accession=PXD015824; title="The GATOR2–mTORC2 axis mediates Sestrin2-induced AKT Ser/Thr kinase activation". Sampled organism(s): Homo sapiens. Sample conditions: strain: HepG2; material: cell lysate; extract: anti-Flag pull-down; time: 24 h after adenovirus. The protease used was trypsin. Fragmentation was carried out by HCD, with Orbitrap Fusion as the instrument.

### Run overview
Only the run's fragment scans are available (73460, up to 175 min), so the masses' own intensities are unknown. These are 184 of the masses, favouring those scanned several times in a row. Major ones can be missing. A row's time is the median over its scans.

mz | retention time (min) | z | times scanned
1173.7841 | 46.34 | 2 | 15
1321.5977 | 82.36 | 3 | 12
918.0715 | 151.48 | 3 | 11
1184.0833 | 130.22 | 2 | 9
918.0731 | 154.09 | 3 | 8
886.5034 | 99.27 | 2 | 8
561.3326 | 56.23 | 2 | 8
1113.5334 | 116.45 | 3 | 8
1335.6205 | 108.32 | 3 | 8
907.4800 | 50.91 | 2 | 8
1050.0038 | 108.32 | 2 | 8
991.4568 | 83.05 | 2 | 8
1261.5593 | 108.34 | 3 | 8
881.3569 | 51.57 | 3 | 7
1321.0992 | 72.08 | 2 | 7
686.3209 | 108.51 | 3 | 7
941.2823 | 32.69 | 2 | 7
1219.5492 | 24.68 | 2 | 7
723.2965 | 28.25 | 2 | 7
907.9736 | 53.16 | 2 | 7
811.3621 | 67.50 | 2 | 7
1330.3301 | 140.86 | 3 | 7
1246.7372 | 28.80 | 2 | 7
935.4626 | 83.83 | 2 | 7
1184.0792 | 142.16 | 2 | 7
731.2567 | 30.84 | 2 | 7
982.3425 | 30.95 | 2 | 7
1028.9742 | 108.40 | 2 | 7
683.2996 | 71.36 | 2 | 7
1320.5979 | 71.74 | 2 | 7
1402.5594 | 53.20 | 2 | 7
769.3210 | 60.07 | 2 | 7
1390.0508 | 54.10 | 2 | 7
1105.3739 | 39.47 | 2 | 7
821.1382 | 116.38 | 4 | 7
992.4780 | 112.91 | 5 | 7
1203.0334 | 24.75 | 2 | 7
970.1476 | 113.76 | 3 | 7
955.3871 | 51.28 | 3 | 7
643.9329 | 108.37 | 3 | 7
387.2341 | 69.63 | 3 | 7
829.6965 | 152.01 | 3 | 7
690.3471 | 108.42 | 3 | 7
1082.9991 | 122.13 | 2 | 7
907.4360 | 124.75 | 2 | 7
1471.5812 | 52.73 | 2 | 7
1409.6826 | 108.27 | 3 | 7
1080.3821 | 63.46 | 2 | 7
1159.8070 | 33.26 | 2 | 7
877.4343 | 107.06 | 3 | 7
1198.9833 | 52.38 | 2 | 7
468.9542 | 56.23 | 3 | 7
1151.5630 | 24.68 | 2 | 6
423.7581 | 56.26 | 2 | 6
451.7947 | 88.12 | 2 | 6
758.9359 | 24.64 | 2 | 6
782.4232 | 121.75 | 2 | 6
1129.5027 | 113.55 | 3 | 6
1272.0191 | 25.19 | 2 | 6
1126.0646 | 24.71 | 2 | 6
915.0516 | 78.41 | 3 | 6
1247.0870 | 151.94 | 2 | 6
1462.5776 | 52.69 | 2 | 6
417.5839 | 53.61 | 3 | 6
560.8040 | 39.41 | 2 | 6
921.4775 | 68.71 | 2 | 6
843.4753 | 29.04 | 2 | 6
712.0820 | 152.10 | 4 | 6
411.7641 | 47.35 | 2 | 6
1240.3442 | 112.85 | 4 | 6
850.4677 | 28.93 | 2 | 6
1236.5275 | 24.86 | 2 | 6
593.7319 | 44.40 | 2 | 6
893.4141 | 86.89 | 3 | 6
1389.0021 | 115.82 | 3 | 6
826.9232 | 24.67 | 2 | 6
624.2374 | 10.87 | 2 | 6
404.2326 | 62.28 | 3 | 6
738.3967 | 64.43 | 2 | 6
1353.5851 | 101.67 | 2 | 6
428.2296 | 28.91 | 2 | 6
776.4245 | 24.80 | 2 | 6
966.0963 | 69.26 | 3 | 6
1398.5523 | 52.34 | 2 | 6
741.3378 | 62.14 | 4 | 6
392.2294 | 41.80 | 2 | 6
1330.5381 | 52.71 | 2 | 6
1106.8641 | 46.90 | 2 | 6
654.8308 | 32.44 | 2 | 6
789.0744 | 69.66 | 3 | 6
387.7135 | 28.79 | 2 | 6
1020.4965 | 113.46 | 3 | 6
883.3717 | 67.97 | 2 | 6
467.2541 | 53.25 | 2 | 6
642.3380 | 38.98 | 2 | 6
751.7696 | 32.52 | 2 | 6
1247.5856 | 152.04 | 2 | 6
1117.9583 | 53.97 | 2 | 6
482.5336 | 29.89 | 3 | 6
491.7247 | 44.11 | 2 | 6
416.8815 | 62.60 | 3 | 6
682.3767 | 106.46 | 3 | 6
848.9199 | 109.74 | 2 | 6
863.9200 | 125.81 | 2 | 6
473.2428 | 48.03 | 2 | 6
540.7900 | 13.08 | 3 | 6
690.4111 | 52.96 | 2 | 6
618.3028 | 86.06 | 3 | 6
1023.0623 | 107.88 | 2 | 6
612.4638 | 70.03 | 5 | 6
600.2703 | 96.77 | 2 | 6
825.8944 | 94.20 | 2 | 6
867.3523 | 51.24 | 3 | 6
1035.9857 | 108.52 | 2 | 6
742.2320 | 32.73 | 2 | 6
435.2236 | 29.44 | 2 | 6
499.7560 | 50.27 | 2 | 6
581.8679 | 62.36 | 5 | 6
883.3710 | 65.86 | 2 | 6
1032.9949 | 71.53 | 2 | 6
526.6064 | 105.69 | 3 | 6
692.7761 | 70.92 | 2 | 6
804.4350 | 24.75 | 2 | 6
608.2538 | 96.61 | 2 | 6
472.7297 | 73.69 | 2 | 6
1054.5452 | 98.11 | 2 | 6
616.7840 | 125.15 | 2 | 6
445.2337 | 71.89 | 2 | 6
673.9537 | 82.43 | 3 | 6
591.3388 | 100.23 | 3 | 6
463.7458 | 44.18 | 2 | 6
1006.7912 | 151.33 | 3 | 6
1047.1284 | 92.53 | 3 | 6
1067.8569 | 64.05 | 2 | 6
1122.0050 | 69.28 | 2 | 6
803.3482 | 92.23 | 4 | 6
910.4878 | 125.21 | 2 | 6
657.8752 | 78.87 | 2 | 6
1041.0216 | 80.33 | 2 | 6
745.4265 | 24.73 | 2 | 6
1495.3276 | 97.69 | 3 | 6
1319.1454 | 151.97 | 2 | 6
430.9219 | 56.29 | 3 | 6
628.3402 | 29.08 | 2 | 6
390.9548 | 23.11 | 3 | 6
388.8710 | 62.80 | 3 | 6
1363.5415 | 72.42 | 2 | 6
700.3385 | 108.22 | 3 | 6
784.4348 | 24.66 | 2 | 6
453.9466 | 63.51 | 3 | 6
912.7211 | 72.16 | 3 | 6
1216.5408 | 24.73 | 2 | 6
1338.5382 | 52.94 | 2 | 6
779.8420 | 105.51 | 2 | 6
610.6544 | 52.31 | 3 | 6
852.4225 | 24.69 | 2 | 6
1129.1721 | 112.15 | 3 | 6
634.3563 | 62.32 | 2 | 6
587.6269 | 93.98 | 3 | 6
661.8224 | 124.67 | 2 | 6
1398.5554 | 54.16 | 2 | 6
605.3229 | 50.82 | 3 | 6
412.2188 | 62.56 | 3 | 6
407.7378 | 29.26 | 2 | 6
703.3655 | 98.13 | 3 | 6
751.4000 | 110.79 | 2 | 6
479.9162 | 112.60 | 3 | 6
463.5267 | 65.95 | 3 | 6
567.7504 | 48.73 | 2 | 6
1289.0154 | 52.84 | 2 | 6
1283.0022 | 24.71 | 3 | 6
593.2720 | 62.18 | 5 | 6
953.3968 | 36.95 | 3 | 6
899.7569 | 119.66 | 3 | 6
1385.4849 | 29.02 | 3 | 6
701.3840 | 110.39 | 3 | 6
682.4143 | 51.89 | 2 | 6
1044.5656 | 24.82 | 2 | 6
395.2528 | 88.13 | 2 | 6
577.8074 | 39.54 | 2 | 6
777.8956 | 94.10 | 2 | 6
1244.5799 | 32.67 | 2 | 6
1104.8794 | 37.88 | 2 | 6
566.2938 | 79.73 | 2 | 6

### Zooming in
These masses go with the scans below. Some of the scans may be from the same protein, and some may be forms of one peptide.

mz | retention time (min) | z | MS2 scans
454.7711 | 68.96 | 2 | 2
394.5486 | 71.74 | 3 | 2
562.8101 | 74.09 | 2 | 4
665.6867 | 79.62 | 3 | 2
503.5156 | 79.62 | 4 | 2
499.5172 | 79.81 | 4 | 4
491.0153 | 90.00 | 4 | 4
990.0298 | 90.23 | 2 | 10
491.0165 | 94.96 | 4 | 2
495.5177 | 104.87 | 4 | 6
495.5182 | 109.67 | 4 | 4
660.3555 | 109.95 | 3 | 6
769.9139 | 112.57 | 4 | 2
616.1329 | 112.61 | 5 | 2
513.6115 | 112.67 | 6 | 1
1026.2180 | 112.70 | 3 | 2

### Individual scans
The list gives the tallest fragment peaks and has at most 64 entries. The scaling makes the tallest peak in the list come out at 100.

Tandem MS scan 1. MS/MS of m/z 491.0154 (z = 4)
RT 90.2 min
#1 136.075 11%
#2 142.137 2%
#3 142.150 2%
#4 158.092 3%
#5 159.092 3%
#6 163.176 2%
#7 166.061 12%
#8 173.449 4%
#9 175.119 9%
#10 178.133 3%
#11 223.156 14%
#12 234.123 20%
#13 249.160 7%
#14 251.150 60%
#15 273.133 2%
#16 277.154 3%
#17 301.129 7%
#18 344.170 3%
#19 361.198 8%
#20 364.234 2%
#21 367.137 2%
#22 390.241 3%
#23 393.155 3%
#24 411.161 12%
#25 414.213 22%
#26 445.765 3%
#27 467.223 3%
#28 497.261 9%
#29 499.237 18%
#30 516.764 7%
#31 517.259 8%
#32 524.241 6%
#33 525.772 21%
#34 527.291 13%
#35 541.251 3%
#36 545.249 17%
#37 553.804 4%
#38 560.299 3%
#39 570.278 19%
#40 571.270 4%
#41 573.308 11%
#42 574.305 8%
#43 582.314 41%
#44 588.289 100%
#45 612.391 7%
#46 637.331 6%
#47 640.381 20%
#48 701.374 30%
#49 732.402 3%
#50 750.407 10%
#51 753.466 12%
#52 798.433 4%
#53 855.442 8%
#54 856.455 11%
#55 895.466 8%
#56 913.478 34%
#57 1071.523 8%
Top hit: LHYLLLHTDGPLAS[Dehydrated]SWR
P(correct): 45%
Also possible: LHYLLLHTDGPLASS[Dehydrated]WR, 45%
These differ only in where the modification sits.
What each peak is (first sequence):
#1 136.075 11% Imm-Y
#2 142.137 2% ?
#3 142.150 2% ?
#4 158.092 3% y1-NH3
#5 159.092 3% Imm-W
#6 163.176 2% ?
#7 166.061 12% ?
#8 173.449 4% ?
#9 175.119 9% y1
#10 178.133 3% ?
#11 223.156 14% a2
#12 234.123 20% ?
#13 249.160 7% YL-CO internal
#14 251.150 60% b2
#15 273.133 2% HY-CO internal
#16 277.154 3% YL internal
#17 301.129 7% HY internal
#18 344.170 3% y2-NH3
#19 361.198 8% y2
#20 364.234 2% LLH internal
#21 367.137 2% ?
#22 390.241 3% YLL internal
#23 393.155 3% ?
#24 411.161 12% HTDG internal
#25 414.213 22% b3
#26 445.765 3% b7^2
#27 467.223 3% LHTD internal
#28 497.261 9% ?
#29 499.237 18% y4-H2O
#30 516.764 7% ?
#31 517.259 8% ?
#32 524.241 6% ?
#33 525.772 21% ?
#34 527.291 13% ?
#35 541.251 3% ?
#36 545.249 17% ?
#37 553.804 4% b9^2
#38 560.299 3% ?
#39 570.278 19% y5-H2O
#40 571.270 4% ?
#41 573.308 11% b10-H2O^2
#42 574.305 8% ?
#43 582.314 41% b10^2
#44 588.289 100% y5
#45 612.391 7% a5
#46 637.331 6% ?
#47 640.381 20% b5
#48 701.374 30% y6
#49 732.402 3% ?
#50 750.407 10% ?
#51 753.466 12% b6
#52 798.433 4% y7
#53 855.442 8% y8
#54 856.455 11% ?
#55 895.466 8% ?
#56 913.478 34% ?
#57 1071.523 8% y10

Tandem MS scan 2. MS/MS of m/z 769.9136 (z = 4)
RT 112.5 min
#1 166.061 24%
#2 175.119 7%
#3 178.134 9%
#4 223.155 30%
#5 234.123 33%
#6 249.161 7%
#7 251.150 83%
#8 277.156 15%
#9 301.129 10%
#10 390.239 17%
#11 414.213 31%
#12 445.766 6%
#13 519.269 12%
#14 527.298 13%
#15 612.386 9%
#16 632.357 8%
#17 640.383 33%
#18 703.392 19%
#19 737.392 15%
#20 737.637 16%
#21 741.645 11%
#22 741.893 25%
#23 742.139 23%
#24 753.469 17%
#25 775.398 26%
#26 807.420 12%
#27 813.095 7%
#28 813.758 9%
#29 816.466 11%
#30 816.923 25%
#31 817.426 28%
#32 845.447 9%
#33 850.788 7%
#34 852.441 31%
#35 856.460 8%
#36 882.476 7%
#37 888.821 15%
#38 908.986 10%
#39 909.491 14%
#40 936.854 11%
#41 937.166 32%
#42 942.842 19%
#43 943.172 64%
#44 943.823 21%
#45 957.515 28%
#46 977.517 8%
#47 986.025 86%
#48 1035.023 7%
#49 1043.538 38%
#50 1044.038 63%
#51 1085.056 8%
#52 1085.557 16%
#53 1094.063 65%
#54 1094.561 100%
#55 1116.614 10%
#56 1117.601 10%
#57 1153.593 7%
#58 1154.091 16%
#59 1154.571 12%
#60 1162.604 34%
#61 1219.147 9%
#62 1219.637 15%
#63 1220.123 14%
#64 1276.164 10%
Top hit: LHYLLLHTDGPLASSWRHYIAIMAAAR
P(correct): 99%
What each peak is:
#1 166.061 24% ?
#2 175.119 7% y1
#3 178.134 9% ?
#4 223.155 30% a2
#5 234.123 33% ?
#6 249.161 7% YL-CO internal
#7 251.150 83% b2
#8 277.156 15% YL internal
#9 301.129 10% HY internal
#10 390.239 17% YLL internal
#11 414.213 31% b3
#12 445.766 6% b7^2
#13 519.269 12% y5
#14 527.298 13% b4
#15 612.386 9% a5
#16 632.357 8% y6
#17 640.383 33% b5
#18 703.392 19% y7
#19 737.392 15% ?
#20 737.637 16% ?
#21 741.645 11% y26^4
#22 741.893 25% y26^4 M+1
#23 742.139 23% y26^4 M+2
#24 753.469 17% b6
#25 775.398 26% y21^3
#26 807.420 12% ?
#27 813.095 7% y22^3
#28 813.758 9% ?
#29 816.466 11% y8
#30 816.923 25% y14^2
#31 817.426 28% y14^2 M+1
#32 845.447 9% ?
#33 850.788 7% y23^3
#34 852.441 31% y15^2
#35 856.460 8% ?
#36 882.476 7% ?
#37 888.821 15% ?
#38 908.986 10% y16^2
#39 909.491 14% y16^2 M+1
#40 936.854 11% ?
#41 937.166 32% ?
#42 942.842 19% y25^3
#43 943.172 64% ?
#44 943.823 21% ?
#45 957.515 28% y17^2
#46 977.517 8% y18-NH3^2
#47 986.025 86% y18^2
#48 1035.023 7% y19-NH3^2
#49 1043.538 38% y19^2
#50 1044.038 63% y19^2 M+1
#51 1085.056 8% y20-H2O^2
#52 1085.557 16% y20-NH3^2
#53 1094.063 65% y20^2
#54 1094.561 100% y20^2 M+1
#55 1116.614 10% y10
#56 1117.601 10% ?
#57 1153.593 7% y21-H2O^2
#58 1154.091 16% y21-NH3^2
#59 1154.571 12% ?
#60 1162.604 34% y21^2
#61 1219.147 9% y22^2
#62 1219.637 15% ?
#63 1220.123 14% ?
#64 1276.164 10% ?

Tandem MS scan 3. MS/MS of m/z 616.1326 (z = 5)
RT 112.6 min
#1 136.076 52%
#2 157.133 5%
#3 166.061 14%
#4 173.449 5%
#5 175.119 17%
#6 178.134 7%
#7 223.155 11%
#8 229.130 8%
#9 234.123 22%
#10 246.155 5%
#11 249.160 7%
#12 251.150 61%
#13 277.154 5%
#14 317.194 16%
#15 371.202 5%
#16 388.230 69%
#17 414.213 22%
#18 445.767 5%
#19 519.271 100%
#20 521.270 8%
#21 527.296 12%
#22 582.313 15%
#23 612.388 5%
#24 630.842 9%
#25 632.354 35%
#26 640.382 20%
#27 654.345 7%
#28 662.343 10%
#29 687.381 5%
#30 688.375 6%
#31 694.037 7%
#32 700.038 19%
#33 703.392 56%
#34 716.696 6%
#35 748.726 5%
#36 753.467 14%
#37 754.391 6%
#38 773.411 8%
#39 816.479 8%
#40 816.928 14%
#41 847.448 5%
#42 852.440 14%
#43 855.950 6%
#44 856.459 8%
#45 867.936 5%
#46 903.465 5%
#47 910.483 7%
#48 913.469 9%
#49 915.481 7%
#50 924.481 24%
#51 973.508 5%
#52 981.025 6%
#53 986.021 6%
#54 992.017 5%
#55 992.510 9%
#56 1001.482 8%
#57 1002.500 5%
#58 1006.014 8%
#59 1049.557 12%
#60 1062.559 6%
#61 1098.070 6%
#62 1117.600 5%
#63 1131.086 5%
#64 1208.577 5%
Same neutral mass as scan 2, in a different charge state and at about the same time. The peaks in common include that scan's y1, y5, y6, y7, y8, y14^2, y15^2 and y18^2.
Top hit: LHYLLLHTDGPLASSWRHYIAIMAAAR
P(correct): 99%
What each peak is:
#1 136.076 52% Imm-Y
#2 157.133 5% ?
#3 166.061 14% ?
#4 173.449 5% ?
#5 175.119 17% y1
#6 178.134 7% ?
#7 223.155 11% a2
#8 229.130 8% y2-NH3
#9 234.123 22% ?
#10 246.155 5% y2
#11 249.160 7% YL-CO internal
#12 251.150 61% b2
#13 277.154 5% YL internal
#14 317.194 16% y3
#15 371.202 5% y4-NH3
#16 388.230 69% y4
#17 414.213 22% b3
#18 445.767 5% b7^2
#19 519.271 100% y5
#20 521.270 8% ?
#21 527.296 12% b4
#22 582.313 15% b10^2
#23 612.388 5% a5
#24 630.842 9% b11^2
#25 632.354 35% y6
#26 640.382 20% b5
#27 654.345 7% b17^3
#28 662.343 10% ?
#29 687.381 5% b12^2
#30 688.375 6% ?
#31 694.037 7% ?
#32 700.038 19% b18^3
#33 703.392 56% y7
#34 716.696 6% ?
#35 748.726 5% ?
#36 753.467 14% b6
#37 754.391 6% b19^3
#38 773.411 8% y13^2
#39 816.479 8% y8
#40 816.928 14% y14^2
#41 847.448 5% ?
#42 852.440 14% y15^2
#43 855.950 6% ?
#44 856.459 8% ?
#45 867.936 5% ?
#46 903.465 5% ?
#47 910.483 7% ?
#48 913.469 9% ?
#49 915.481 7% ?
#50 924.481 24% ?
#51 973.508 5% ?
#52 981.025 6% b17^2
#53 986.021 6% y18^2
#54 992.017 5% ?
#55 992.510 9% ?
#56 1001.482 8% ?
#57 1002.500 5% ?
#58 1006.014 8% ?
#59 1049.557 12% b18^2
#60 1062.559 6% ?
#61 1098.070 6% ?
#62 1117.600 5% ?
#63 1131.086 5% b19^2
#64 1208.577 5% ?

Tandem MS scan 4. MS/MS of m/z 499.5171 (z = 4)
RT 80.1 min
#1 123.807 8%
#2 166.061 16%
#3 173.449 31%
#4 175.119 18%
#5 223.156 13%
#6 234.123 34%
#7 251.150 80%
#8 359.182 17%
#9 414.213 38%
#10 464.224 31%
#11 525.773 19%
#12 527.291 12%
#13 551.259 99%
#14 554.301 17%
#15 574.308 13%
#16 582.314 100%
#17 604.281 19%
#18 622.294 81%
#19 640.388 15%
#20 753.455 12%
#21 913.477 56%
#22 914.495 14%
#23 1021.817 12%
Relative to scan 2, the neutral mass is about 1081.59 Da lighter. Recurring here: that scan's b2, b3, b4, b5, b6 and y1.
Top hit: LHYLLLHTDGPLASSW[Oxidation]R
P(correct): 75%
What each peak is:
#1 123.807 8% ?
#2 166.061 16% ?
#3 173.449 31% ?
#4 175.119 18% y1
#5 223.156 13% a2
#6 234.123 34% ?
#7 251.150 80% b2
#8 359.182 17% y6-H2O^2
#9 414.213 38% b3
#10 464.224 31% y3
#11 525.773 19% ?
#12 527.291 12% b4
#13 551.259 99% y4
#14 554.301 17% ?
#15 574.308 13% ?
#16 582.314 100% b10^2
#17 604.281 19% y5-H2O
#18 622.294 81% y5
#19 640.388 15% b5
#20 753.455 12% b6
#21 913.477 56% ?
#22 914.495 14% ?
#23 1021.817 12% ?

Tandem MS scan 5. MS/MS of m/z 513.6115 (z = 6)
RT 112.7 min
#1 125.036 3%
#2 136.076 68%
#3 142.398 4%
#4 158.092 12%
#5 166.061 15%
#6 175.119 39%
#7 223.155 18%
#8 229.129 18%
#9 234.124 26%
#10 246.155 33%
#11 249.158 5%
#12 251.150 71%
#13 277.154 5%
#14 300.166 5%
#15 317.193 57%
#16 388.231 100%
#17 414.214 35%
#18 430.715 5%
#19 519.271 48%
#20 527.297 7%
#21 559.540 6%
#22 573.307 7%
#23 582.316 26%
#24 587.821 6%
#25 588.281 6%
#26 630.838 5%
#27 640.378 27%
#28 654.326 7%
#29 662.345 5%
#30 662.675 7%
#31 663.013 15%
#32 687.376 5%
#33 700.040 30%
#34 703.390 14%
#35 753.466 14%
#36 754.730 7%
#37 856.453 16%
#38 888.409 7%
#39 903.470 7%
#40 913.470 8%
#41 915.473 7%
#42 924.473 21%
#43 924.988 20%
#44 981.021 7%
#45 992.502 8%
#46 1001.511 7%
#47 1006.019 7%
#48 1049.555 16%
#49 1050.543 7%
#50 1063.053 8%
The same neutral mass as scan 2, at another charge and at about the same time. The peaks in common include scan 2's b2, b3, b4, b5, b6, y1, y5 and y7.
Top hit: LHYLLLHTDGPLASSWRHYIAIMAAAR
P(correct): 99%
What each peak is:
#1 125.036 3% ?
#2 136.076 68% Imm-Y
#3 142.398 4% ?
#4 158.092 12% y1-NH3
#5 166.061 15% ?
#6 175.119 39% y1
#7 223.155 18% a2
#8 229.129 18% y2-NH3
#9 234.124 26% ?
#10 246.155 33% y2
#11 249.158 5% YL-CO internal
#12 251.150 71% b2
#13 277.154 5% YL internal
#14 300.166 5% y3-NH3
#15 317.193 57% y3
#16 388.231 100% y4
#17 414.214 35% b3
#18 430.715 5% ?
#19 519.271 48% y5
#20 527.297 7% b4
#21 559.540 6% ?
#22 573.307 7% b10-H2O^2
#23 582.316 26% b10^2
#24 587.821 6% ?
#25 588.281 6% ?
#26 630.838 5% b11^2
#27 640.378 27% b5
#28 654.326 7% ?
#29 662.345 5% ?
#30 662.675 7% ?
#31 663.013 15% ?
#32 687.376 5% b12^2
#33 700.040 30% b18^3
#34 703.390 14% y7
#35 753.466 14% b6
#36 754.730 7% ?
#37 856.453 16% ?
#38 888.409 7% ?
#39 903.470 7% ?
#40 913.470 8% ?
#41 915.473 7% ?
#42 924.473 21% ?
#43 924.988 20% ?
#44 981.021 7% b17^2
#45 992.502 8% ?
#46 1001.511 7% ?
#47 1006.019 7% ?
#48 1049.555 16% b18^2
#49 1050.543 7% ?
#50 1063.053 8% ?

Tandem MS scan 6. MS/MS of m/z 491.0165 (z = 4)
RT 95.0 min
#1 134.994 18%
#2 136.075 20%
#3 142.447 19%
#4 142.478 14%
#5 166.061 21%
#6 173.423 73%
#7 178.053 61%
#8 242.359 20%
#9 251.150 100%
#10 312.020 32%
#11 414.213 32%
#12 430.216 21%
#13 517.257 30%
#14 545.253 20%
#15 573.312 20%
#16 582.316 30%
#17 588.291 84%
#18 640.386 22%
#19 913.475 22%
Top hit: LHYLLLHTDGPLASS[Dehydrated]WR
P(correct): 30%
Also possible: LHYLLLHTDGPLAS[Dehydrated]SWR, 5%
These differ only in where the modification sits.
What each peak is (first sequence):
#1 134.994 18% ?
#2 136.075 20% Imm-Y
#3 142.447 19% ?
#4 142.478 14% ?
#5 166.061 21% ?
#6 173.423 73% ?
#7 178.053 61% ?
#8 242.359 20% ?
#9 251.150 100% b2
#10 312.020 32% ?
#11 414.213 32% b3
#12 430.216 21% y3
#13 517.257 30% y4
#14 545.253 20% ?
#15 573.312 20% b10-H2O^2
#16 582.316 30% b10^2
#17 588.291 84% y5
#18 640.386 22% b5
#19 913.475 22% ?

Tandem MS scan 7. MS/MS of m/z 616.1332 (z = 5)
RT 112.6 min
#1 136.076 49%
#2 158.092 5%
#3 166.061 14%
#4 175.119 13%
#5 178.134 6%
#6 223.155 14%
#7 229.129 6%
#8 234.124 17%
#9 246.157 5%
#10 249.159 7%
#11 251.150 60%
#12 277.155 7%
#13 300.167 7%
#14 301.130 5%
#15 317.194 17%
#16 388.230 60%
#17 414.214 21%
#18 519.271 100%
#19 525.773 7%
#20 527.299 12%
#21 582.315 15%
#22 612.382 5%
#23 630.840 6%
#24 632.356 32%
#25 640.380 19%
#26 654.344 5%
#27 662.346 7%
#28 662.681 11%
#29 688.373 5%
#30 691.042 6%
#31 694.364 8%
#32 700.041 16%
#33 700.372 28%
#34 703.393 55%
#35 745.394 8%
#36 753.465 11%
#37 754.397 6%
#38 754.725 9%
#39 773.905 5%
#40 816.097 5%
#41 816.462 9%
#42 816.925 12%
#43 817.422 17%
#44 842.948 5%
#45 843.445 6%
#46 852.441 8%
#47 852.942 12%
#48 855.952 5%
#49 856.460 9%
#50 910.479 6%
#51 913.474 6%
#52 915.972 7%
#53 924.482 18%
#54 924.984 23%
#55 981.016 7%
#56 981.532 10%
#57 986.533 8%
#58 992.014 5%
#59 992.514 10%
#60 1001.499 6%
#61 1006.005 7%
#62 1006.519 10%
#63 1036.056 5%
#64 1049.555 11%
The same precursor as scan 3 and at about the same time. The peaks in common include that scan's y2, y3, y4, y5, y6, y7, y14^2 and y15^2.
Top hit: LHYLLLHTDGPLASSWRHYIAIMAAAR
P(correct): 99%
What each peak is:
#1 136.076 49% Imm-Y
#2 158.092 5% y1-NH3
#3 166.061 14% ?
#4 175.119 13% y1
#5 178.134 6% ?
#6 223.155 14% a2
#7 229.129 6% y2-NH3
#8 234.124 17% ?
#9 246.157 5% y2
#10 249.159 7% YL-CO internal
#11 251.150 60% b2
#12 277.155 7% YL internal
#13 300.167 7% y3-NH3
#14 301.130 5% HY internal
#15 317.194 17% y3
#16 388.230 60% y4
#17 414.214 21% b3
#18 519.271 100% y5
#19 525.773 7% ?
#20 527.299 12% b4
#21 582.315 15% b10^2
#22 612.382 5% ?
#23 630.840 6% b11^2
#24 632.356 32% y6
#25 640.380 19% b5
#26 654.344 5% b17^3
#27 662.346 7% ?
#28 662.681 11% ?
#29 688.373 5% ?
#30 691.042 6% ?
#31 694.364 8% ?
#32 700.041 16% b18^3
#33 700.372 28% b18^3 M+1
#34 703.393 55% y7
#35 745.394 8% ?
#36 753.465 11% b6
#37 754.397 6% b19^3
#38 754.725 9% ?
#39 773.905 5% ?
#40 816.097 5% ?
#41 816.462 9% ?
#42 816.925 12% y14^2
#43 817.422 17% y14^2 M+1
#44 842.948 5% ?
#45 843.445 6% y15-H2O^2
#46 852.441 8% y15^2
#47 852.942 12% y15^2 M+1
#48 855.952 5% ?
#49 856.460 9% ?
#50 910.479 6% ?
#51 913.474 6% ?
#52 915.972 7% ?
#53 924.482 18% ?
#54 924.984 23% ?
#55 981.016 7% b17^2
#56 981.532 10% ?
#57 986.533 8% ?
#58 992.014 5% ?
#59 992.514 10% ?
#60 1001.499 6% ?
#61 1006.005 7% ?
#62 1006.519 10% ?
#63 1036.056 5% ?
#64 1049.555 11% b18^2

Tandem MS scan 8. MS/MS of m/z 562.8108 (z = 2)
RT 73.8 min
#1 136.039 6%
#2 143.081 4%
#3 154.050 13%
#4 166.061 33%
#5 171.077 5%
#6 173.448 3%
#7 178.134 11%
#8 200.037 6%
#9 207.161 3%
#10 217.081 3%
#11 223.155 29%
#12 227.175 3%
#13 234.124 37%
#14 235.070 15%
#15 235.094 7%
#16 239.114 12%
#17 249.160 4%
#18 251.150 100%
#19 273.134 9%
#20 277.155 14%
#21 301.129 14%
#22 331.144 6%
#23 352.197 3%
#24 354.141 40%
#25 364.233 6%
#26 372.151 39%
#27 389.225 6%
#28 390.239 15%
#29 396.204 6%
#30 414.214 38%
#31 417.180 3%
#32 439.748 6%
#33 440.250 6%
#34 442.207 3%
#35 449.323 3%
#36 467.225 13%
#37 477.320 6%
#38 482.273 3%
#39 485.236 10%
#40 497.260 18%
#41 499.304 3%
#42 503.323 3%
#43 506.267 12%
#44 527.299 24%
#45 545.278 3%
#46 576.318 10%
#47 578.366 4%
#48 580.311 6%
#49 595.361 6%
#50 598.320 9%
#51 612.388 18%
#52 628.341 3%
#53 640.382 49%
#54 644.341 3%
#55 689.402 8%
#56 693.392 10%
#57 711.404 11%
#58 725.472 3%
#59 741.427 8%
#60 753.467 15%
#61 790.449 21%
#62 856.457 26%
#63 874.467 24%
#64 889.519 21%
Relative to scan 2, the neutral mass is about 1952.02 Da lighter. The peaks in common include scan 2's b2, b3, b4, b5 and b6.
Top hit: LHYLLLHTD
P(correct): 99%
What each peak is:
#1 136.039 6% ?
#2 143.081 4% ?
#3 154.050 13% ?
#4 166.061 33% ?
#5 171.077 5% ?
#6 173.448 3% ?
#7 178.134 11% ?
#8 200.037 6% ?
#9 207.161 3% ?
#10 217.081 3% y2-H2O
#11 223.155 29% a2
#12 227.175 3% LL internal
#13 234.124 37% ?
#14 235.070 15% ?
#15 235.094 7% y2
#16 239.114 12% HT internal
#17 249.160 4% YL-CO internal
#18 251.150 100% b2
#19 273.134 9% HY-CO internal
#20 277.155 14% YL internal
#21 301.129 14% HY internal
#22 331.144 6% ?
#23 352.197 3% LHT internal
#24 354.141 40% y3-H2O
#25 364.233 6% LLH internal
#26 372.151 39% y3
#27 389.225 6% ?
#28 390.239 15% YLL internal
#29 396.204 6% b3-H2O
#30 414.214 38% b3
#31 417.180 3% ?
#32 439.748 6% ?
#33 440.250 6% ?
#34 442.207 3% ?
#35 449.323 3% ?
#36 467.225 13% y4-H2O
#37 477.320 6% LLLH internal
#38 482.273 3% ?
#39 485.236 10% y4
#40 497.260 18% y8-H2O^2
#41 499.304 3% a4
#42 503.323 3% YLLL internal
#43 506.267 12% y8^2
#44 527.299 24% b4
#45 545.278 3% ?
#46 576.318 10% ?
#47 578.366 4% ?
#48 580.311 6% y5-H2O
#49 595.361 6% ?
#50 598.320 9% y5
#51 612.388 18% a5
#52 628.341 3% ?
#53 640.382 49% b5
#54 644.341 3% ?
#55 689.402 8% ?
#56 693.392 10% y6-H2O
#57 711.404 11% y6
#58 725.472 3% a6
#59 741.427 8% ?
#60 753.467 15% b6
#61 790.449 21% ?
#62 856.457 26% y7-H2O
#63 874.467 24% y7
#64 889.519 21% ?

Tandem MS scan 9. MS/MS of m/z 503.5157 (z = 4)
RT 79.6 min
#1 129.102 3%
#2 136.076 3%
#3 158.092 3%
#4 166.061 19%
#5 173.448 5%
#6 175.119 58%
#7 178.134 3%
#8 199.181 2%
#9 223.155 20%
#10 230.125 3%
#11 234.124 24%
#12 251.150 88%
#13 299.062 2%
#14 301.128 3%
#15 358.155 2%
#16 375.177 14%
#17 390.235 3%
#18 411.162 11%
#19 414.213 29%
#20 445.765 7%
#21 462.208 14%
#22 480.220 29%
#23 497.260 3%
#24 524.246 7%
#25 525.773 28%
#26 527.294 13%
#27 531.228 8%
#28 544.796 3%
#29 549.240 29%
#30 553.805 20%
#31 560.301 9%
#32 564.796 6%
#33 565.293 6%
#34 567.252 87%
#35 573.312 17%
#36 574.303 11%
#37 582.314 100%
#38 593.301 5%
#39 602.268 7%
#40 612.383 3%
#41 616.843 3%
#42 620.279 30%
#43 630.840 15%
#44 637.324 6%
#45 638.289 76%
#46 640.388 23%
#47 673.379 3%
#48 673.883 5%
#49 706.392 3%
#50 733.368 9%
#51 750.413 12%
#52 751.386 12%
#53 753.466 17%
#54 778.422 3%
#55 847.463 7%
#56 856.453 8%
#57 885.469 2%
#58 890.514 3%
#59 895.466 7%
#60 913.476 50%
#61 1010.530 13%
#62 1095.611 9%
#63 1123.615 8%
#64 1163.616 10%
Against scan 8, this peptide measures about 886.43 Da heavier. The peaks in common include that scan's b2, b3, b4, b5 and b6.
Top hit: LHYLLLHTDGPLASSW[Dioxidation]R
P(correct): 90%
What each peak is:
#1 129.102 3% ?
#2 136.076 3% Imm-Y
#3 158.092 3% y1-NH3
#4 166.061 19% ?
#5 173.448 5% ?
#6 175.119 58% y1
#7 178.134 3% ?
#8 199.181 2% ?
#9 223.155 20% a2
#10 230.125 3% ?
#11 234.124 24% ?
#12 251.150 88% b2
#13 299.062 2% ?
#14 301.128 3% HY internal
#15 358.155 2% ?
#16 375.177 14% y2-H2O
#17 390.235 3% YLL internal
#18 411.162 11% HTDG internal
#19 414.213 29% b3
#20 445.765 7% b7^2
#21 462.208 14% y3-H2O
#22 480.220 29% y3
#23 497.260 3% ?
#24 524.246 7% ?
#25 525.773 28% ?
#26 527.294 13% b4
#27 531.228 8% ?
#28 544.796 3% b9-H2O^2
#29 549.240 29% y4-H2O
#30 553.805 20% b9^2
#31 560.301 9% ?
#32 564.796 6% ?
#33 565.293 6% ?
#34 567.252 87% y4
#35 573.312 17% b10-H2O^2
#36 574.303 11% ?
#37 582.314 100% b10^2
#38 593.301 5% ?
#39 602.268 7% ?
#40 612.383 3% a5
#41 616.843 3% ?
#42 620.279 30% y5-H2O
#43 630.840 15% b11^2
#44 637.324 6% ?
#45 638.289 76% y5
#46 640.388 23% b5
#47 673.379 3% ?
#48 673.883 5% ?
#49 706.392 3% ?
#50 733.368 9% y6-H2O
#51 750.413 12% ?
#52 751.386 12% ?
#53 753.466 17% b6
#54 778.422 3% ?
#55 847.463 7% ?
#56 856.453 8% ?
#57 885.469 2% ?
#58 890.514 3% ?
#59 895.466 7% ?
#60 913.476 50% ?
#61 1010.530 13% ?
#62 1095.611 9% ?
#63 1123.615 8% ?
#64 1163.616 10% b10

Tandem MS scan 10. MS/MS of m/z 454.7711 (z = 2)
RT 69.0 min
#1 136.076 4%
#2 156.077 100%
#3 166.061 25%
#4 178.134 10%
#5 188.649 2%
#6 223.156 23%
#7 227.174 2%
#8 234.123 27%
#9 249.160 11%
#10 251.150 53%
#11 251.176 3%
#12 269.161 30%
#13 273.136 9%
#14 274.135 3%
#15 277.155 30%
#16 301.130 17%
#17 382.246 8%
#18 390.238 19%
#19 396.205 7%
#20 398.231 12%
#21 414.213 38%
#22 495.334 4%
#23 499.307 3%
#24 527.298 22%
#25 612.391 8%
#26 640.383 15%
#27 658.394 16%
Against scan 8, the neutral mass is about 216.08 Da lighter. The peaks in common include scan 8's b2, b3, b4 and b5. Shifted by that mass: that scan's y3 to 156.077 (y1 here), y4 to 269.161 (y2 here), y5 to 382.246 (y3 here), y6 to 495.334 (y4 here), y7 to 658.394 (y5 here).
Top hit: LHYLLLH
P(correct): 99%
What each peak is:
#1 136.076 4% Imm-Y
#2 156.077 100% y1
#3 166.061 25% ?
#4 178.134 10% ?
#5 188.649 2% ?
#6 223.156 23% a2
#7 227.174 2% LL internal
#8 234.123 27% ?
#9 249.160 11% YL-CO internal
#10 251.150 53% b2
#11 251.176 3% ?
#12 269.161 30% y2
#13 273.136 9% HY-CO internal
#14 274.135 3% ?
#15 277.155 30% YL internal
#16 301.130 17% HY internal
#17 382.246 8% y3
#18 390.238 19% YLL internal
#19 396.205 7% b3-H2O
#20 398.231 12% y6^2
#21 414.213 38% b3
#22 495.334 4% y4
#23 499.307 3% a4
#24 527.298 22% b4
#25 612.391 8% a5
#26 640.383 15% b5
#27 658.394 16% y5

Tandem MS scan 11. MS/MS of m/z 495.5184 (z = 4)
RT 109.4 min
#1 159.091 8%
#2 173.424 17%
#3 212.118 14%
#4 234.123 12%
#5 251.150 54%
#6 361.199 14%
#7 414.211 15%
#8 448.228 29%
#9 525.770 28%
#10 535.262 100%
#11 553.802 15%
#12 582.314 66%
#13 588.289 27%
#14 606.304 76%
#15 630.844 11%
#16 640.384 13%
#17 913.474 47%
Against scan 9, the neutral mass is about 31.99 Da lighter. The peaks in common include that scan's b2, b3, b5, b9^2, b10^2 and b11^2. Shifted by that mass: that scan's y3 to 448.228, y4 to 535.262, y5 to 606.304.
Top hit: LHYLLLHTDGPLASSWR
P(correct): 99%
What each peak is:
#1 159.091 8% Imm-W
#2 173.424 17% ?
#3 212.118 14% ?
#4 234.123 12% ?
#5 251.150 54% b2
#6 361.199 14% y2
#7 414.211 15% b3
#8 448.228 29% y3
#9 525.770 28% ?
#10 535.262 100% y4
#11 553.802 15% b9^2
#12 582.314 66% b10^2
#13 588.289 27% y5-H2O
#14 606.304 76% y5
#15 630.844 11% b11^2
#16 640.384 13% b5
#17 913.474 47% ?

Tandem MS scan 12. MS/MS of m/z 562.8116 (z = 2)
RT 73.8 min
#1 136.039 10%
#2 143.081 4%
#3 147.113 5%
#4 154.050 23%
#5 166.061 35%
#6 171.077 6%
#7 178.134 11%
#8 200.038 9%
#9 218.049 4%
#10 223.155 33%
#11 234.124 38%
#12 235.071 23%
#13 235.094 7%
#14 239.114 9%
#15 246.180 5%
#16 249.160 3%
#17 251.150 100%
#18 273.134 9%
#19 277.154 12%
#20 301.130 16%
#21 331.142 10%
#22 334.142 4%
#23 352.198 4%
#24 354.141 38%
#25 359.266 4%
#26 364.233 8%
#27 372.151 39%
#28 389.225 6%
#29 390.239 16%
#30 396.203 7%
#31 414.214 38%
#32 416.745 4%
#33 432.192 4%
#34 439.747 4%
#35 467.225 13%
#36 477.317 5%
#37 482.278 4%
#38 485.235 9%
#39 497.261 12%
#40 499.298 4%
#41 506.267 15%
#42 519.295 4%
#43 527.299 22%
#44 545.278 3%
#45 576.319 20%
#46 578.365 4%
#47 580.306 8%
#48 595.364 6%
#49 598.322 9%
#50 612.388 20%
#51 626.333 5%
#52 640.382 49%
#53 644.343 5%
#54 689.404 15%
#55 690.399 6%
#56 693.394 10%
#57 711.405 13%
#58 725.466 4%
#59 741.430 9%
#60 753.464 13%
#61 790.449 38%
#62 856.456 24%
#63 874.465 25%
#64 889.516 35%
Same precursor as scan 8 and at about the same time. Shared peaks include scan 8's b6, y2, y3, y4, y5, y6, y7 and y8^2.
Top hit: LHYLLLHTD
P(correct): 99%
What each peak is:
#1 136.039 10% ?
#2 143.081 4% ?
#3 147.113 5% ?
#4 154.050 23% ?
#5 166.061 35% ?
#6 171.077 6% ?
#7 178.134 11% ?
#8 200.038 9% ?
#9 218.049 4% ?
#10 223.155 33% a2
#11 234.124 38% ?
#12 235.071 23% ?
#13 235.094 7% y2
#14 239.114 9% HT internal
#15 246.180 5% ?
#16 249.160 3% YL-CO internal
#17 251.150 100% b2
#18 273.134 9% HY-CO internal
#19 277.154 12% YL internal
#20 301.130 16% HY internal
#21 331.142 10% ?
#22 334.142 4% ?
#23 352.198 4% LHT internal
#24 354.141 38% y3-H2O
#25 359.266 4% ?
#26 364.233 8% LLH internal
#27 372.151 39% y3
#28 389.225 6% ?
#29 390.239 16% YLL internal
#30 396.203 7% b3-H2O
#31 414.214 38% b3
#32 416.745 4% ?
#33 432.192 4% ?
#34 439.747 4% ?
#35 467.225 13% y4-H2O
#36 477.317 5% LLLH internal
#37 482.278 4% ?
#38 485.235 9% y4
#39 497.261 12% y8-H2O^2
#40 499.298 4% ?
#41 506.267 15% y8^2
#42 519.295 4% ?
#43 527.299 22% b4
#44 545.278 3% ?
#45 576.319 20% ?
#46 578.365 4% ?
#47 580.306 8% y5-H2O
#48 595.364 6% ?
#49 598.322 9% y5
#50 612.388 20% a5
#51 626.333 5% ?
#52 640.382 49% b5
#53 644.343 5% ?
#54 689.404 15% ?
#55 690.399 6% ?
#56 693.394 10% y6-H2O
#57 711.405 13% y6
#58 725.466 4% ?
#59 741.430 9% ?
#60 753.464 13% b6
#61 790.449 38% ?
#62 856.456 24% y7-H2O
#63 874.465 25% y7
#64 889.516 35% ?

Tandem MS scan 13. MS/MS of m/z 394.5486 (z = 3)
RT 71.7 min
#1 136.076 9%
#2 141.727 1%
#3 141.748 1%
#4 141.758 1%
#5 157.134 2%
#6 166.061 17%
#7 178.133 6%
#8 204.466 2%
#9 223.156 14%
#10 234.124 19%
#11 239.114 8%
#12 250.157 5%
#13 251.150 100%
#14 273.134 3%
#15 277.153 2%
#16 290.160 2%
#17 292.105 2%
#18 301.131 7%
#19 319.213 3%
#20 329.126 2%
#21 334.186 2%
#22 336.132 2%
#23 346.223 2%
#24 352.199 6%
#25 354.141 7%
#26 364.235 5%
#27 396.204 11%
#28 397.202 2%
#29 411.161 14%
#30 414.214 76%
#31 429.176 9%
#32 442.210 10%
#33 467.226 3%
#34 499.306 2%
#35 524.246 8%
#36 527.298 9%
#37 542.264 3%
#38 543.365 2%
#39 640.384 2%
Compared with scan 12, this peptide measures about 57.02 Da heavier. Shared peaks include that scan's b2, b3, b4 and b5. Shifted by that mass: scan 12's y3 to 429.176 (y4 here), y4 to 542.264 (y5 here).
Top hit: LHYLLLHTDG
P(correct): 99%
What each peak is:
#1 136.076 9% Imm-Y
#2 141.727 1% ?
#3 141.748 1% ?
#4 141.758 1% ?
#5 157.134 2% ?
#6 166.061 17% ?
#7 178.133 6% ?
#8 204.466 2% ?
#9 223.156 14% a2
#10 234.124 19% ?
#11 239.114 8% HT internal
#12 250.157 5% ?
#13 251.150 100% b2
#14 273.134 3% HY-CO internal
#15 277.153 2% YL internal
#16 290.160 2% ?
#17 292.105 2% ?
#18 301.131 7% HY internal
#19 319.213 3% ?
#20 329.126 2% ?
#21 334.186 2% LHT-H2O internal
#22 336.132 2% HTD-H2O internal
#23 346.223 2% ?
#24 352.199 6% LHT internal
#25 354.141 7% HTD internal
#26 364.235 5% LLH internal
#27 396.204 11% b3-H2O
#28 397.202 2% ?
#29 411.161 14% y4-H2O
#30 414.214 76% b3
#31 429.176 9% y4
#32 442.210 10% ?
#33 467.226 3% LHTD internal
#34 499.306 2% a4
#35 524.246 8% y5-H2O
#36 527.298 9% b4
#37 542.264 3% y5
#38 543.365 2% ?
#39 640.384 2% b5

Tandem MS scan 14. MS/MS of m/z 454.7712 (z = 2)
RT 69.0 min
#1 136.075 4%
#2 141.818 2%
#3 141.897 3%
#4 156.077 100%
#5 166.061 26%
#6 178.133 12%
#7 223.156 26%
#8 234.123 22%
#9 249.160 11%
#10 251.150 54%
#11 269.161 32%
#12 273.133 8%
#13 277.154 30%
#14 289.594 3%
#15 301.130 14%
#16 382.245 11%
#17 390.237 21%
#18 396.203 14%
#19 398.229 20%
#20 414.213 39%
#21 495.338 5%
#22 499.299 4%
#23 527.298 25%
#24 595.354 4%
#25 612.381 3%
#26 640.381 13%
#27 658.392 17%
The same precursor as scan 10 and at about the same time. The peaks in common include scan 10's b3, b4, b5, y1, y2, y3, y5 and y6^2.
Top hit: LHYLLLH
P(correct): 99%
What each peak is:
#1 136.075 4% Imm-Y
#2 141.818 2% ?
#3 141.897 3% ?
#4 156.077 100% y1
#5 166.061 26% ?
#6 178.133 12% ?
#7 223.156 26% a2
#8 234.123 22% ?
#9 249.160 11% YL-CO internal
#10 251.150 54% b2
#11 269.161 32% y2
#12 273.133 8% HY-CO internal
#13 277.154 30% YL internal
#14 289.594 3% ?
#15 301.130 14% HY internal
#16 382.245 11% y3
#17 390.237 21% YLL internal
#18 396.203 14% b3-H2O
#19 398.229 20% y6^2
#20 414.213 39% b3
#21 495.338 5% ?
#22 499.299 4% a4
#23 527.298 25% b4
#24 595.354 4% ?
#25 612.381 3% ?
#26 640.381 13% b5
#27 658.392 17% y5

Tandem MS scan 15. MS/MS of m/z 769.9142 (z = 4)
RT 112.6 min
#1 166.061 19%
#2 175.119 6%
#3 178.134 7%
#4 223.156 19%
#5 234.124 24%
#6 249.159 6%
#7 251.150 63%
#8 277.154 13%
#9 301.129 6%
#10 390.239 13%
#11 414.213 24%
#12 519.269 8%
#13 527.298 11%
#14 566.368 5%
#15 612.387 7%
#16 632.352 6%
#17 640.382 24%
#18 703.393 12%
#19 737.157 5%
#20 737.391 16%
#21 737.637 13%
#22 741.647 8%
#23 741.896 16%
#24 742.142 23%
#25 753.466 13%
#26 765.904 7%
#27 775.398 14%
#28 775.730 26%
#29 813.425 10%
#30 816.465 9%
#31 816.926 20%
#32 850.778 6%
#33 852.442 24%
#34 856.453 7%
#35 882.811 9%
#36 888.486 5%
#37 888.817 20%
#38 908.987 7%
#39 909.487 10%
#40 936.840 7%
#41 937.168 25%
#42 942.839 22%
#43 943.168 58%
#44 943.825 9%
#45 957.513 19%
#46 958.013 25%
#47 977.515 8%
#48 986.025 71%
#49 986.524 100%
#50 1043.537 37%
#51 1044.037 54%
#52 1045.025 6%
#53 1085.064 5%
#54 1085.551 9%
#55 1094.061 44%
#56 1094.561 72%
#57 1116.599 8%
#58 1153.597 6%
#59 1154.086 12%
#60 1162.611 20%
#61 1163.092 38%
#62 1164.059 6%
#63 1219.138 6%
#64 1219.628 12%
Same neutral mass as scan 3, at another charge and at about the same time. Recurring here: that scan's b6, y1, y5, y6, y7, y14^2, y15^2 and y18^2.
Top hit: LHYLLLHTDGPLASSWRHYIAIMAAAR
P(correct): 99%
What each peak is:
#1 166.061 19% ?
#2 175.119 6% y1
#3 178.134 7% ?
#4 223.156 19% a2
#5 234.124 24% ?
#6 249.159 6% YL-CO internal
#7 251.150 63% b2
#8 277.154 13% YL internal
#9 301.129 6% HY internal
#10 390.239 13% YLL internal
#11 414.213 24% b3
#12 519.269 8% y5
#13 527.298 11% b4
#14 566.368 5% ?
#15 612.387 7% a5
#16 632.352 6% y6
#17 640.382 24% b5
#18 703.393 12% y7
#19 737.157 5% ?
#20 737.391 16% ?
#21 737.637 13% ?
#22 741.647 8% y26^4
#23 741.896 16% y26^4 M+1
#24 742.142 23% y26^4 M+2
#25 753.466 13% b6
#26 765.904 7% ?
#27 775.398 14% y21^3
#28 775.730 26% y21^3 M+1
#29 813.425 10% ?
#30 816.465 9% ?
#31 816.926 20% y14^2
#32 850.778 6% y23^3
#33 852.442 24% y15^2
#34 856.453 7% ?
#35 882.811 9% ?
#36 888.486 5% y24^3
#37 888.817 20% ?
#38 908.987 7% y16^2
#39 909.487 10% y16^2 M+1
#40 936.840 7% ?
#41 937.168 25% ?
#42 942.839 22% y25^3
#43 943.168 58% y25^3 M+1
#44 943.825 9% ?
#45 957.513 19% y17^2
#46 958.013 25% y17^2 M+1
#47 977.515 8% y18-NH3^2
#48 986.025 71% y18^2
#49 986.524 100% y18^2 M+1
#50 1043.537 37% y19^2
#51 1044.037 54% y19^2 M+1
#52 1045.025 6% ?
#53 1085.064 5% y20-H2O^2
#54 1085.551 9% y20-NH3^2
#55 1094.061 44% y20^2
#56 1094.561 72% y20^2 M+1
#57 1116.599 8% y10
#58 1153.597 6% y21-H2O^2
#59 1154.086 12% y21-NH3^2
#60 1162.611 20% ?
#61 1163.092 38% ?
#62 1164.059 6% ?
#63 1219.138 6% y22^2
#64 1219.628 12% ?

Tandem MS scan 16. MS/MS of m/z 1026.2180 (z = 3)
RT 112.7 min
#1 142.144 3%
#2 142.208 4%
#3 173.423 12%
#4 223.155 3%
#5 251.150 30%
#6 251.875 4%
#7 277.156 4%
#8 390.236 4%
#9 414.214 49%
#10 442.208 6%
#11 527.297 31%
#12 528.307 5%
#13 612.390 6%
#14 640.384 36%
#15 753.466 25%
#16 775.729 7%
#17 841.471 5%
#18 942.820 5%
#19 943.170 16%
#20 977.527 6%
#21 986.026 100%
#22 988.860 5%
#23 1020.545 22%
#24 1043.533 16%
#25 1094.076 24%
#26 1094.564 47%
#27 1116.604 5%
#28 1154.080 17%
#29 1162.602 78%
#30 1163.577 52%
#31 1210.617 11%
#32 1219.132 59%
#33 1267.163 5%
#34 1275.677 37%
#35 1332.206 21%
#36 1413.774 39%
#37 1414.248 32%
Same neutral mass as scan 7, in a different charge state and at about the same time. The peaks in common include that scan's b2, b3, b4, b5 and b6.
Top hit: LHYLLLHTDGPLASSWRHYIAIMAAAR
P(correct): 90%
What each peak is:
#1 142.144 3% ?
#2 142.208 4% ?
#3 173.423 12% ?
#4 223.155 3% a2
#5 251.150 30% b2
#6 251.875 4% ?
#7 277.156 4% YL internal
#8 390.236 4% ?
#9 414.214 49% b3
#10 442.208 6% ?
#11 527.297 31% b4
#12 528.307 5% ?
#13 612.390 6% a5
#14 640.384 36% b5
#15 753.466 25% b6
#16 775.729 7% ?
#17 841.471 5% ?
#18 942.820 5% ?
#19 943.170 16% ?
#20 977.527 6% y18-NH3^2
#21 986.026 100% y18^2
#22 988.860 5% ?
#23 1020.545 22% precursor-NH3^3
#24 1043.533 16% y19^2
#25 1094.076 24% y20^2
#26 1094.564 47% ?
#27 1116.604 5% y10
#28 1154.080 17% y21-NH3^2
#29 1162.602 78% y21^2
#30 1163.577 52% ?
#31 1210.617 11% y22-NH3^2
#32 1219.132 59% y22^2
#33 1267.163 5% y23-NH3^2
#34 1275.677 37% y23^2
#35 1332.206 21% y24^2
#36 1413.774 39% y25^2
#37 1414.248 32% ?

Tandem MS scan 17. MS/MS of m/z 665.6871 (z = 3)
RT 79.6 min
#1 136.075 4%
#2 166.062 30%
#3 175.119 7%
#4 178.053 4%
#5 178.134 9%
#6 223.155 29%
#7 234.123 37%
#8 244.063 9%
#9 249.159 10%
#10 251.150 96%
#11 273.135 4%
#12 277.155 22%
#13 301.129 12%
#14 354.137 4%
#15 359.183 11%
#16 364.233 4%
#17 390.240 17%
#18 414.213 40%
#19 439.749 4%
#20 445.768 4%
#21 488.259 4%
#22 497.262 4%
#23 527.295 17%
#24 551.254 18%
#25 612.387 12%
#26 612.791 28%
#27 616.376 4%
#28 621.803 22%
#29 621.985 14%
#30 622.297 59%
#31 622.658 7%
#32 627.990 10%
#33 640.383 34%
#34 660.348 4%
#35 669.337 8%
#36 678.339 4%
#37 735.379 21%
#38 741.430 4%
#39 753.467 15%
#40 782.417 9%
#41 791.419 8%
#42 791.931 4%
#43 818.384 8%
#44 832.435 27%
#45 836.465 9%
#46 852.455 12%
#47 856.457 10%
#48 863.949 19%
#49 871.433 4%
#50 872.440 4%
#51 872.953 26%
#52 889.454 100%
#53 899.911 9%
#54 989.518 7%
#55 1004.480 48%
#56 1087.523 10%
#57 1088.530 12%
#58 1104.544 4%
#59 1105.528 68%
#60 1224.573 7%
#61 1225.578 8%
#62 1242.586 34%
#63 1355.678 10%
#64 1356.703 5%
Against scan 11, the neutral mass is about 15.99 Da heavier. The peaks in common include scan 11's b2, b3 and b5. Shifted by that mass: scan 11's y4 to 551.254, y5 to 622.297.
Top hit: LHYLLLHTDGPLASSW[Oxidation]R
P(correct): 70%
What each peak is:
#1 136.075 4% Imm-Y
#2 166.062 30% ?
#3 175.119 7% y1
#4 178.053 4% ?
#5 178.134 9% ?
#6 223.155 29% a2
#7 234.123 37% ?
#8 244.063 9% ?
#9 249.159 10% YL-CO internal
#10 251.150 96% b2
#11 273.135 4% HY-CO internal
#12 277.155 22% YL internal
#13 301.129 12% HY internal
#14 354.137 4% ?
#15 359.183 11% y2-H2O
#16 364.233 4% LLH internal
#17 390.240 17% YLL internal
#18 414.213 40% b3
#19 439.749 4% ?
#20 445.768 4% b7^2
#21 488.259 4% ?
#22 497.262 4% ?
#23 527.295 17% b4
#24 551.254 18% y4
#25 612.387 12% a5
#26 612.791 28% y11-H2O^2
#27 616.376 4% ?
#28 621.803 22% y11^2
#29 621.985 14% ?
#30 622.297 59% y5
#31 622.658 7% ?
#32 627.990 10% y16^3
#33 640.383 34% b5
#34 660.348 4% ?
#35 669.337 8% y12-H2O^2
#36 678.339 4% y12^2
#37 735.379 21% y6
#38 741.430 4% ?
#39 753.467 15% b6
#40 782.417 9% y14-H2O^2
#41 791.419 8% y14^2
#42 791.931 4% ?
#43 818.384 8% ?
#44 832.435 27% y7
#45 836.465 9% ?
#46 852.455 12% ?
#47 856.457 10% ?
#48 863.949 19% y15-H2O^2
#49 871.433 4% ?
#50 872.440 4% ?
#51 872.953 26% y15^2
#52 889.454 100% y8
#53 899.911 9% ?
#54 989.518 7% ?
#55 1004.480 48% y9
#56 1087.523 10% y10-H2O
#57 1088.530 12% y10-H2O M+1
#58 1104.544 4% ?
#59 1105.528 68% y10
#60 1224.573 7% y11-H2O
#61 1225.578 8% y11-H2O M+1
#62 1242.586 34% y11
#63 1355.678 10% y12
#64 1356.703 5% ?

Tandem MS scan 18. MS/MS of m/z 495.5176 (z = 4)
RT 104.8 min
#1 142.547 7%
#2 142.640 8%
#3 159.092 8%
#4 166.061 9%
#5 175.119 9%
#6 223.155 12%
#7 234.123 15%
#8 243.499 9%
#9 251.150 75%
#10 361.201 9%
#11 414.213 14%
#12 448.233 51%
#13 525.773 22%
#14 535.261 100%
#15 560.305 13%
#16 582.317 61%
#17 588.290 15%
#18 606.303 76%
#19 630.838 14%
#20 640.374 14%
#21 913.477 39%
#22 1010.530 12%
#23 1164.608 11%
Same precursor as scan 11, but 5 min earlier. Shared peaks include that scan's b3, b5, b10^2, b11^2, y2, y3, y4 and y5.
Top hit: LHYLLLHTDGPLASSWR
P(correct): 99%
What each peak is:
#1 142.547 7% ?
#2 142.640 8% ?
#3 159.092 8% Imm-W
#4 166.061 9% ?
#5 175.119 9% y1
#6 223.155 12% a2
#7 234.123 15% ?
#8 243.499 9% ?
#9 251.150 75% b2
#10 361.201 9% y2
#11 414.213 14% b3
#12 448.233 51% y3
#13 525.773 22% ?
#14 535.261 100% y4
#15 560.305 13% ?
#16 582.317 61% b10^2
#17 588.290 15% y5-H2O
#18 606.303 76% y5
#19 630.838 14% b11^2
#20 640.374 14% b5
#21 913.477 39% ?
#22 1010.530 12% ?
#23 1164.608 11% ?

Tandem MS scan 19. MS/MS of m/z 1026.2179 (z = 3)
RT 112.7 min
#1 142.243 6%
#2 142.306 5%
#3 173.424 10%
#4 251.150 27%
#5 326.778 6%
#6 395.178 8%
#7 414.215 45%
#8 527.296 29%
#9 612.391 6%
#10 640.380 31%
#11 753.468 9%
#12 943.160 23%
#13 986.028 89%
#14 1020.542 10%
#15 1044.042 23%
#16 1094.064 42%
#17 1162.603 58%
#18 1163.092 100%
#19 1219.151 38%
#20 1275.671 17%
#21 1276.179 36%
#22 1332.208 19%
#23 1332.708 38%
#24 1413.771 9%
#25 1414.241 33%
Same precursor as scan 16 and at about the same time. The peaks in common include scan 16's b6, y18^2, y20^2, y21^2, y22^2, y23^2, y24^2 and y25^2.
Top hit: LHYLLLHTDGPLASSWRHYIAIMAAAR
P(correct): 90%
What each peak is:
#1 142.243 6% ?
#2 142.306 5% ?
#3 173.424 10% ?
#4 251.150 27% b2
#5 326.778 6% ?
#6 395.178 8% ?
#7 414.215 45% b3
#8 527.296 29% b4
#9 612.391 6% a5
#10 640.380 31% b5
#11 753.468 9% b6
#12 943.160 23% ?
#13 986.028 89% y18^2
#14 1020.542 10% precursor-NH3^3
#15 1044.042 23% ?
#16 1094.064 42% y20^2
#17 1162.603 58% y21^2
#18 1163.092 100% ?
#19 1219.151 38% y22^2
#20 1275.671 17% y23^2
#21 1276.179 36% y23^2 M+1
#22 1332.208 19% y24^2
#23 1332.708 38% y24^2 M+1
#24 1413.771 9% y25^2
#25 1414.241 33% ?

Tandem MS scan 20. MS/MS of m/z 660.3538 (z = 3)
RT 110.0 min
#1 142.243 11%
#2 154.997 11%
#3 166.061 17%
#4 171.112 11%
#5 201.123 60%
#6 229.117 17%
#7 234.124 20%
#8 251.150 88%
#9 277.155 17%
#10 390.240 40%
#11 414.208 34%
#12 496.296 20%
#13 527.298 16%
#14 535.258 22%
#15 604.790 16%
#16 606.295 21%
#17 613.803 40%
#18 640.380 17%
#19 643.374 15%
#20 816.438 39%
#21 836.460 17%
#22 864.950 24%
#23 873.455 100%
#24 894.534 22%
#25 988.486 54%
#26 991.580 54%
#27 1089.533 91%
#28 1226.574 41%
The same neutral mass as scan 18, at another charge, but 5 min later. Shared peaks include that scan's b2, b3, b5, y4 and y5.
Top hit: LHYLLLHTDGPLASSWR
P(correct): 99%
What each peak is:
#1 142.243 11% ?
#2 154.997 11% ?
#3 166.061 17% ?
#4 171.112 11% ?
#5 201.123 60% ?
#6 229.117 17% ?
#7 234.124 20% ?
#8 251.150 88% b2
#9 277.155 17% YL internal
#10 390.240 40% YLL internal
#11 414.208 34% b3
#12 496.296 20% b8^2
#13 527.298 16% b4
#14 535.258 22% y4
#15 604.790 16% y11-H2O^2
#16 606.295 21% y5
#17 613.803 40% y11^2
#18 640.380 17% b5
#19 643.374 15% ?
#20 816.438 39% y7
#21 836.460 17% ?
#22 864.950 24% y15^2
#23 873.455 100% y8
#24 894.534 22% ?
#25 988.486 54% y9
#26 991.580 54% b8
#27 1089.533 91% y10
#28 1226.574 41% y11

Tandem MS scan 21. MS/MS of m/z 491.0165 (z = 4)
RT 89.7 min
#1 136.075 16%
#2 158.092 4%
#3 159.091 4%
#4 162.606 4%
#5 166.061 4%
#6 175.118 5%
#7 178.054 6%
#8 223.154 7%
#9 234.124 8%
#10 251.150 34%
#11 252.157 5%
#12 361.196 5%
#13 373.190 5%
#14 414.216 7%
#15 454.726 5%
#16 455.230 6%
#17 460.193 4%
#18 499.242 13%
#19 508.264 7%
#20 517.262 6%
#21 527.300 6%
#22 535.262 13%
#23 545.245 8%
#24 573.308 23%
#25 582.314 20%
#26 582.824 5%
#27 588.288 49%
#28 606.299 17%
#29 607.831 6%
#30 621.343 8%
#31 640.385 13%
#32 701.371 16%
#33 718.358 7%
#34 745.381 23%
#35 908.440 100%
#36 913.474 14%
Top hit: no peptide assigned

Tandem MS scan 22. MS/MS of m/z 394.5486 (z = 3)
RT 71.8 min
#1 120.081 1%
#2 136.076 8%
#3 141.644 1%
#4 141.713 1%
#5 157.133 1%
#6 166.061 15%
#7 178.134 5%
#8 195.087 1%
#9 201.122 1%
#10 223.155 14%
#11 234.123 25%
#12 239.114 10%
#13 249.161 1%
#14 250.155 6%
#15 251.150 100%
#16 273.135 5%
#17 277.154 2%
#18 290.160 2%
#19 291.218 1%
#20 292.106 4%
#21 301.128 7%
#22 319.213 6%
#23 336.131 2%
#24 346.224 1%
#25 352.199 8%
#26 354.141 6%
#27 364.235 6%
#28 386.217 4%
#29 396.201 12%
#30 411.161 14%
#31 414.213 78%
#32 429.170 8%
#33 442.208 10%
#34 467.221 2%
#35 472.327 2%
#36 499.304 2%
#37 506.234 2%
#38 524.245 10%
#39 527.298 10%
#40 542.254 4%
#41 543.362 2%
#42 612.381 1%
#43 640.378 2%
The same precursor as scan 13 and at about the same time. Shared peaks include that scan's b2, b3, b4, b5, y4 and y5.
Top hit: LHYLLLHTDG
P(correct): 99%
What each peak is:
#1 120.081 1% ?
#2 136.076 8% Imm-Y
#3 141.644 1% ?
#4 141.713 1% ?
#5 157.133 1% ?
#6 166.061 15% ?
#7 178.134 5% ?
#8 195.087 1% ?
#9 201.122 1% ?
#10 223.155 14% a2
#11 234.123 25% ?
#12 239.114 10% HT internal
#13 249.161 1% YL-CO internal
#14 250.155 6% ?
#15 251.150 100% b2
#16 273.135 5% HY-CO internal
#17 277.154 2% YL internal
#18 290.160 2% ?
#19 291.218 1% ?
#20 292.106 4% ?
#21 301.128 7% HY internal
#22 319.213 6% ?
#23 336.131 2% HTD-H2O internal
#24 346.224 1% ?
#25 352.199 8% LHT internal
#26 354.141 6% HTD internal
#27 364.235 6% LLH internal
#28 386.217 4% a3
#29 396.201 12% b3-H2O
#30 411.161 14% y4-H2O
#31 414.213 78% b3
#32 429.170 8% y4
#33 442.208 10% ?
#34 467.221 2% LHTD internal
#35 472.327 2% ?
#36 499.304 2% a4
#37 506.234 2% ?
#38 524.245 10% y5-H2O
#39 527.298 10% b4
#40 542.254 4% y5
#41 543.362 2% ?
#42 612.381 1% a5
#43 640.378 2% b5

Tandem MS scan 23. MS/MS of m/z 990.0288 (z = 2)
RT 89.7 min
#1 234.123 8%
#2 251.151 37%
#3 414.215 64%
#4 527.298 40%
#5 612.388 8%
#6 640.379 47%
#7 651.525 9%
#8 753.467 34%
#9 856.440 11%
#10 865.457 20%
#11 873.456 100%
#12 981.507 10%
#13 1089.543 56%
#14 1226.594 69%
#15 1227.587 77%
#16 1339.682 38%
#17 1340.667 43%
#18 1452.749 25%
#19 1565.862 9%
Same neutral mass as scan 11, in a different charge state, but 20 min earlier. The peaks in common include scan 11's b2, b3 and b5.
Top hit: LHYLLLHTDGPLASSWR
P(correct): 90%
What each peak is:
#1 234.123 8% ?
#2 251.151 37% b2
#3 414.215 64% b3
#4 527.298 40% b4
#5 612.388 8% a5
#6 640.379 47% b5
#7 651.525 9% ?
#8 753.467 34% b6
#9 856.440 11% y8-NH3
#10 865.457 20% ?
#11 873.456 100% y8
#12 981.507 10% precursor-NH3^2
#13 1089.543 56% y10
#14 1226.594 69% y11
#15 1227.587 77% y11 M+1
#16 1339.682 38% y12
#17 1340.667 43% ?
#18 1452.749 25% y13
#19 1565.862 9% y14

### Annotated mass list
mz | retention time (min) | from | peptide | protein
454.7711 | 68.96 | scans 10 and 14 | LHYLLLH | SESN2
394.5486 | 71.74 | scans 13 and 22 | LHYLLLHTDG | SESN2
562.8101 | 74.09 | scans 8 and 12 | LHYLLLHTD | SESN2
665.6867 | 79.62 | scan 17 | LHYLLLHTDGPLASSW[Oxidation]R (uncertain) | SESN2, if the peptide is right
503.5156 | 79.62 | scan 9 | LHYLLLHTDGPLASSW[Dioxidation]R | SESN2
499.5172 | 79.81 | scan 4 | LHYLLLHTDGPLASSW[Oxidation]R (uncertain) | SESN2, if the peptide is right
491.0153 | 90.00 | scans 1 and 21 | LHYLLLHTDGPLAS[Dehydrated]SWR (site uncertain) | SESN2
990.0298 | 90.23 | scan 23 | LHYLLLHTDGPLASSWR | SESN2
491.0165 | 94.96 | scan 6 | LHYLLLHTDGPLASS[Dehydrated]WR (only a guess) | SESN2, if the peptide is right
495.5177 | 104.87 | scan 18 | LHYLLLHTDGPLASSWR | SESN2
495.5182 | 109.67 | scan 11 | LHYLLLHTDGPLASSWR | SESN2
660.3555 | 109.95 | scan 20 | LHYLLLHTDGPLASSWR | SESN2
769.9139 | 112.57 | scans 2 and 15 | LHYLLLHTDGPLASSWRHYIAIMAAAR | SESN2
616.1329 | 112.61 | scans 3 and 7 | LHYLLLHTDGPLASSWRHYIAIMAAAR | SESN2
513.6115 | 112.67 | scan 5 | LHYLLLHTDGPLASSWRHYIAIMAAAR | SESN2
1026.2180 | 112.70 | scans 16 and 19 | LHYLLLHTDGPLASSWRHYIAIMAAAR | SESN2

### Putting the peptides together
- Scans 1, 2, 3, 5, 7, 8, 9, 10, 11, 12, 13, 14, 15, 16, 18, 19, 20, 22 and 23: 5 peptides of Sestrin-2 (SESN2, P58004). These scans cover residues 96-122 of its 480 residues. Scans 4, 6 and 17 may belong here too.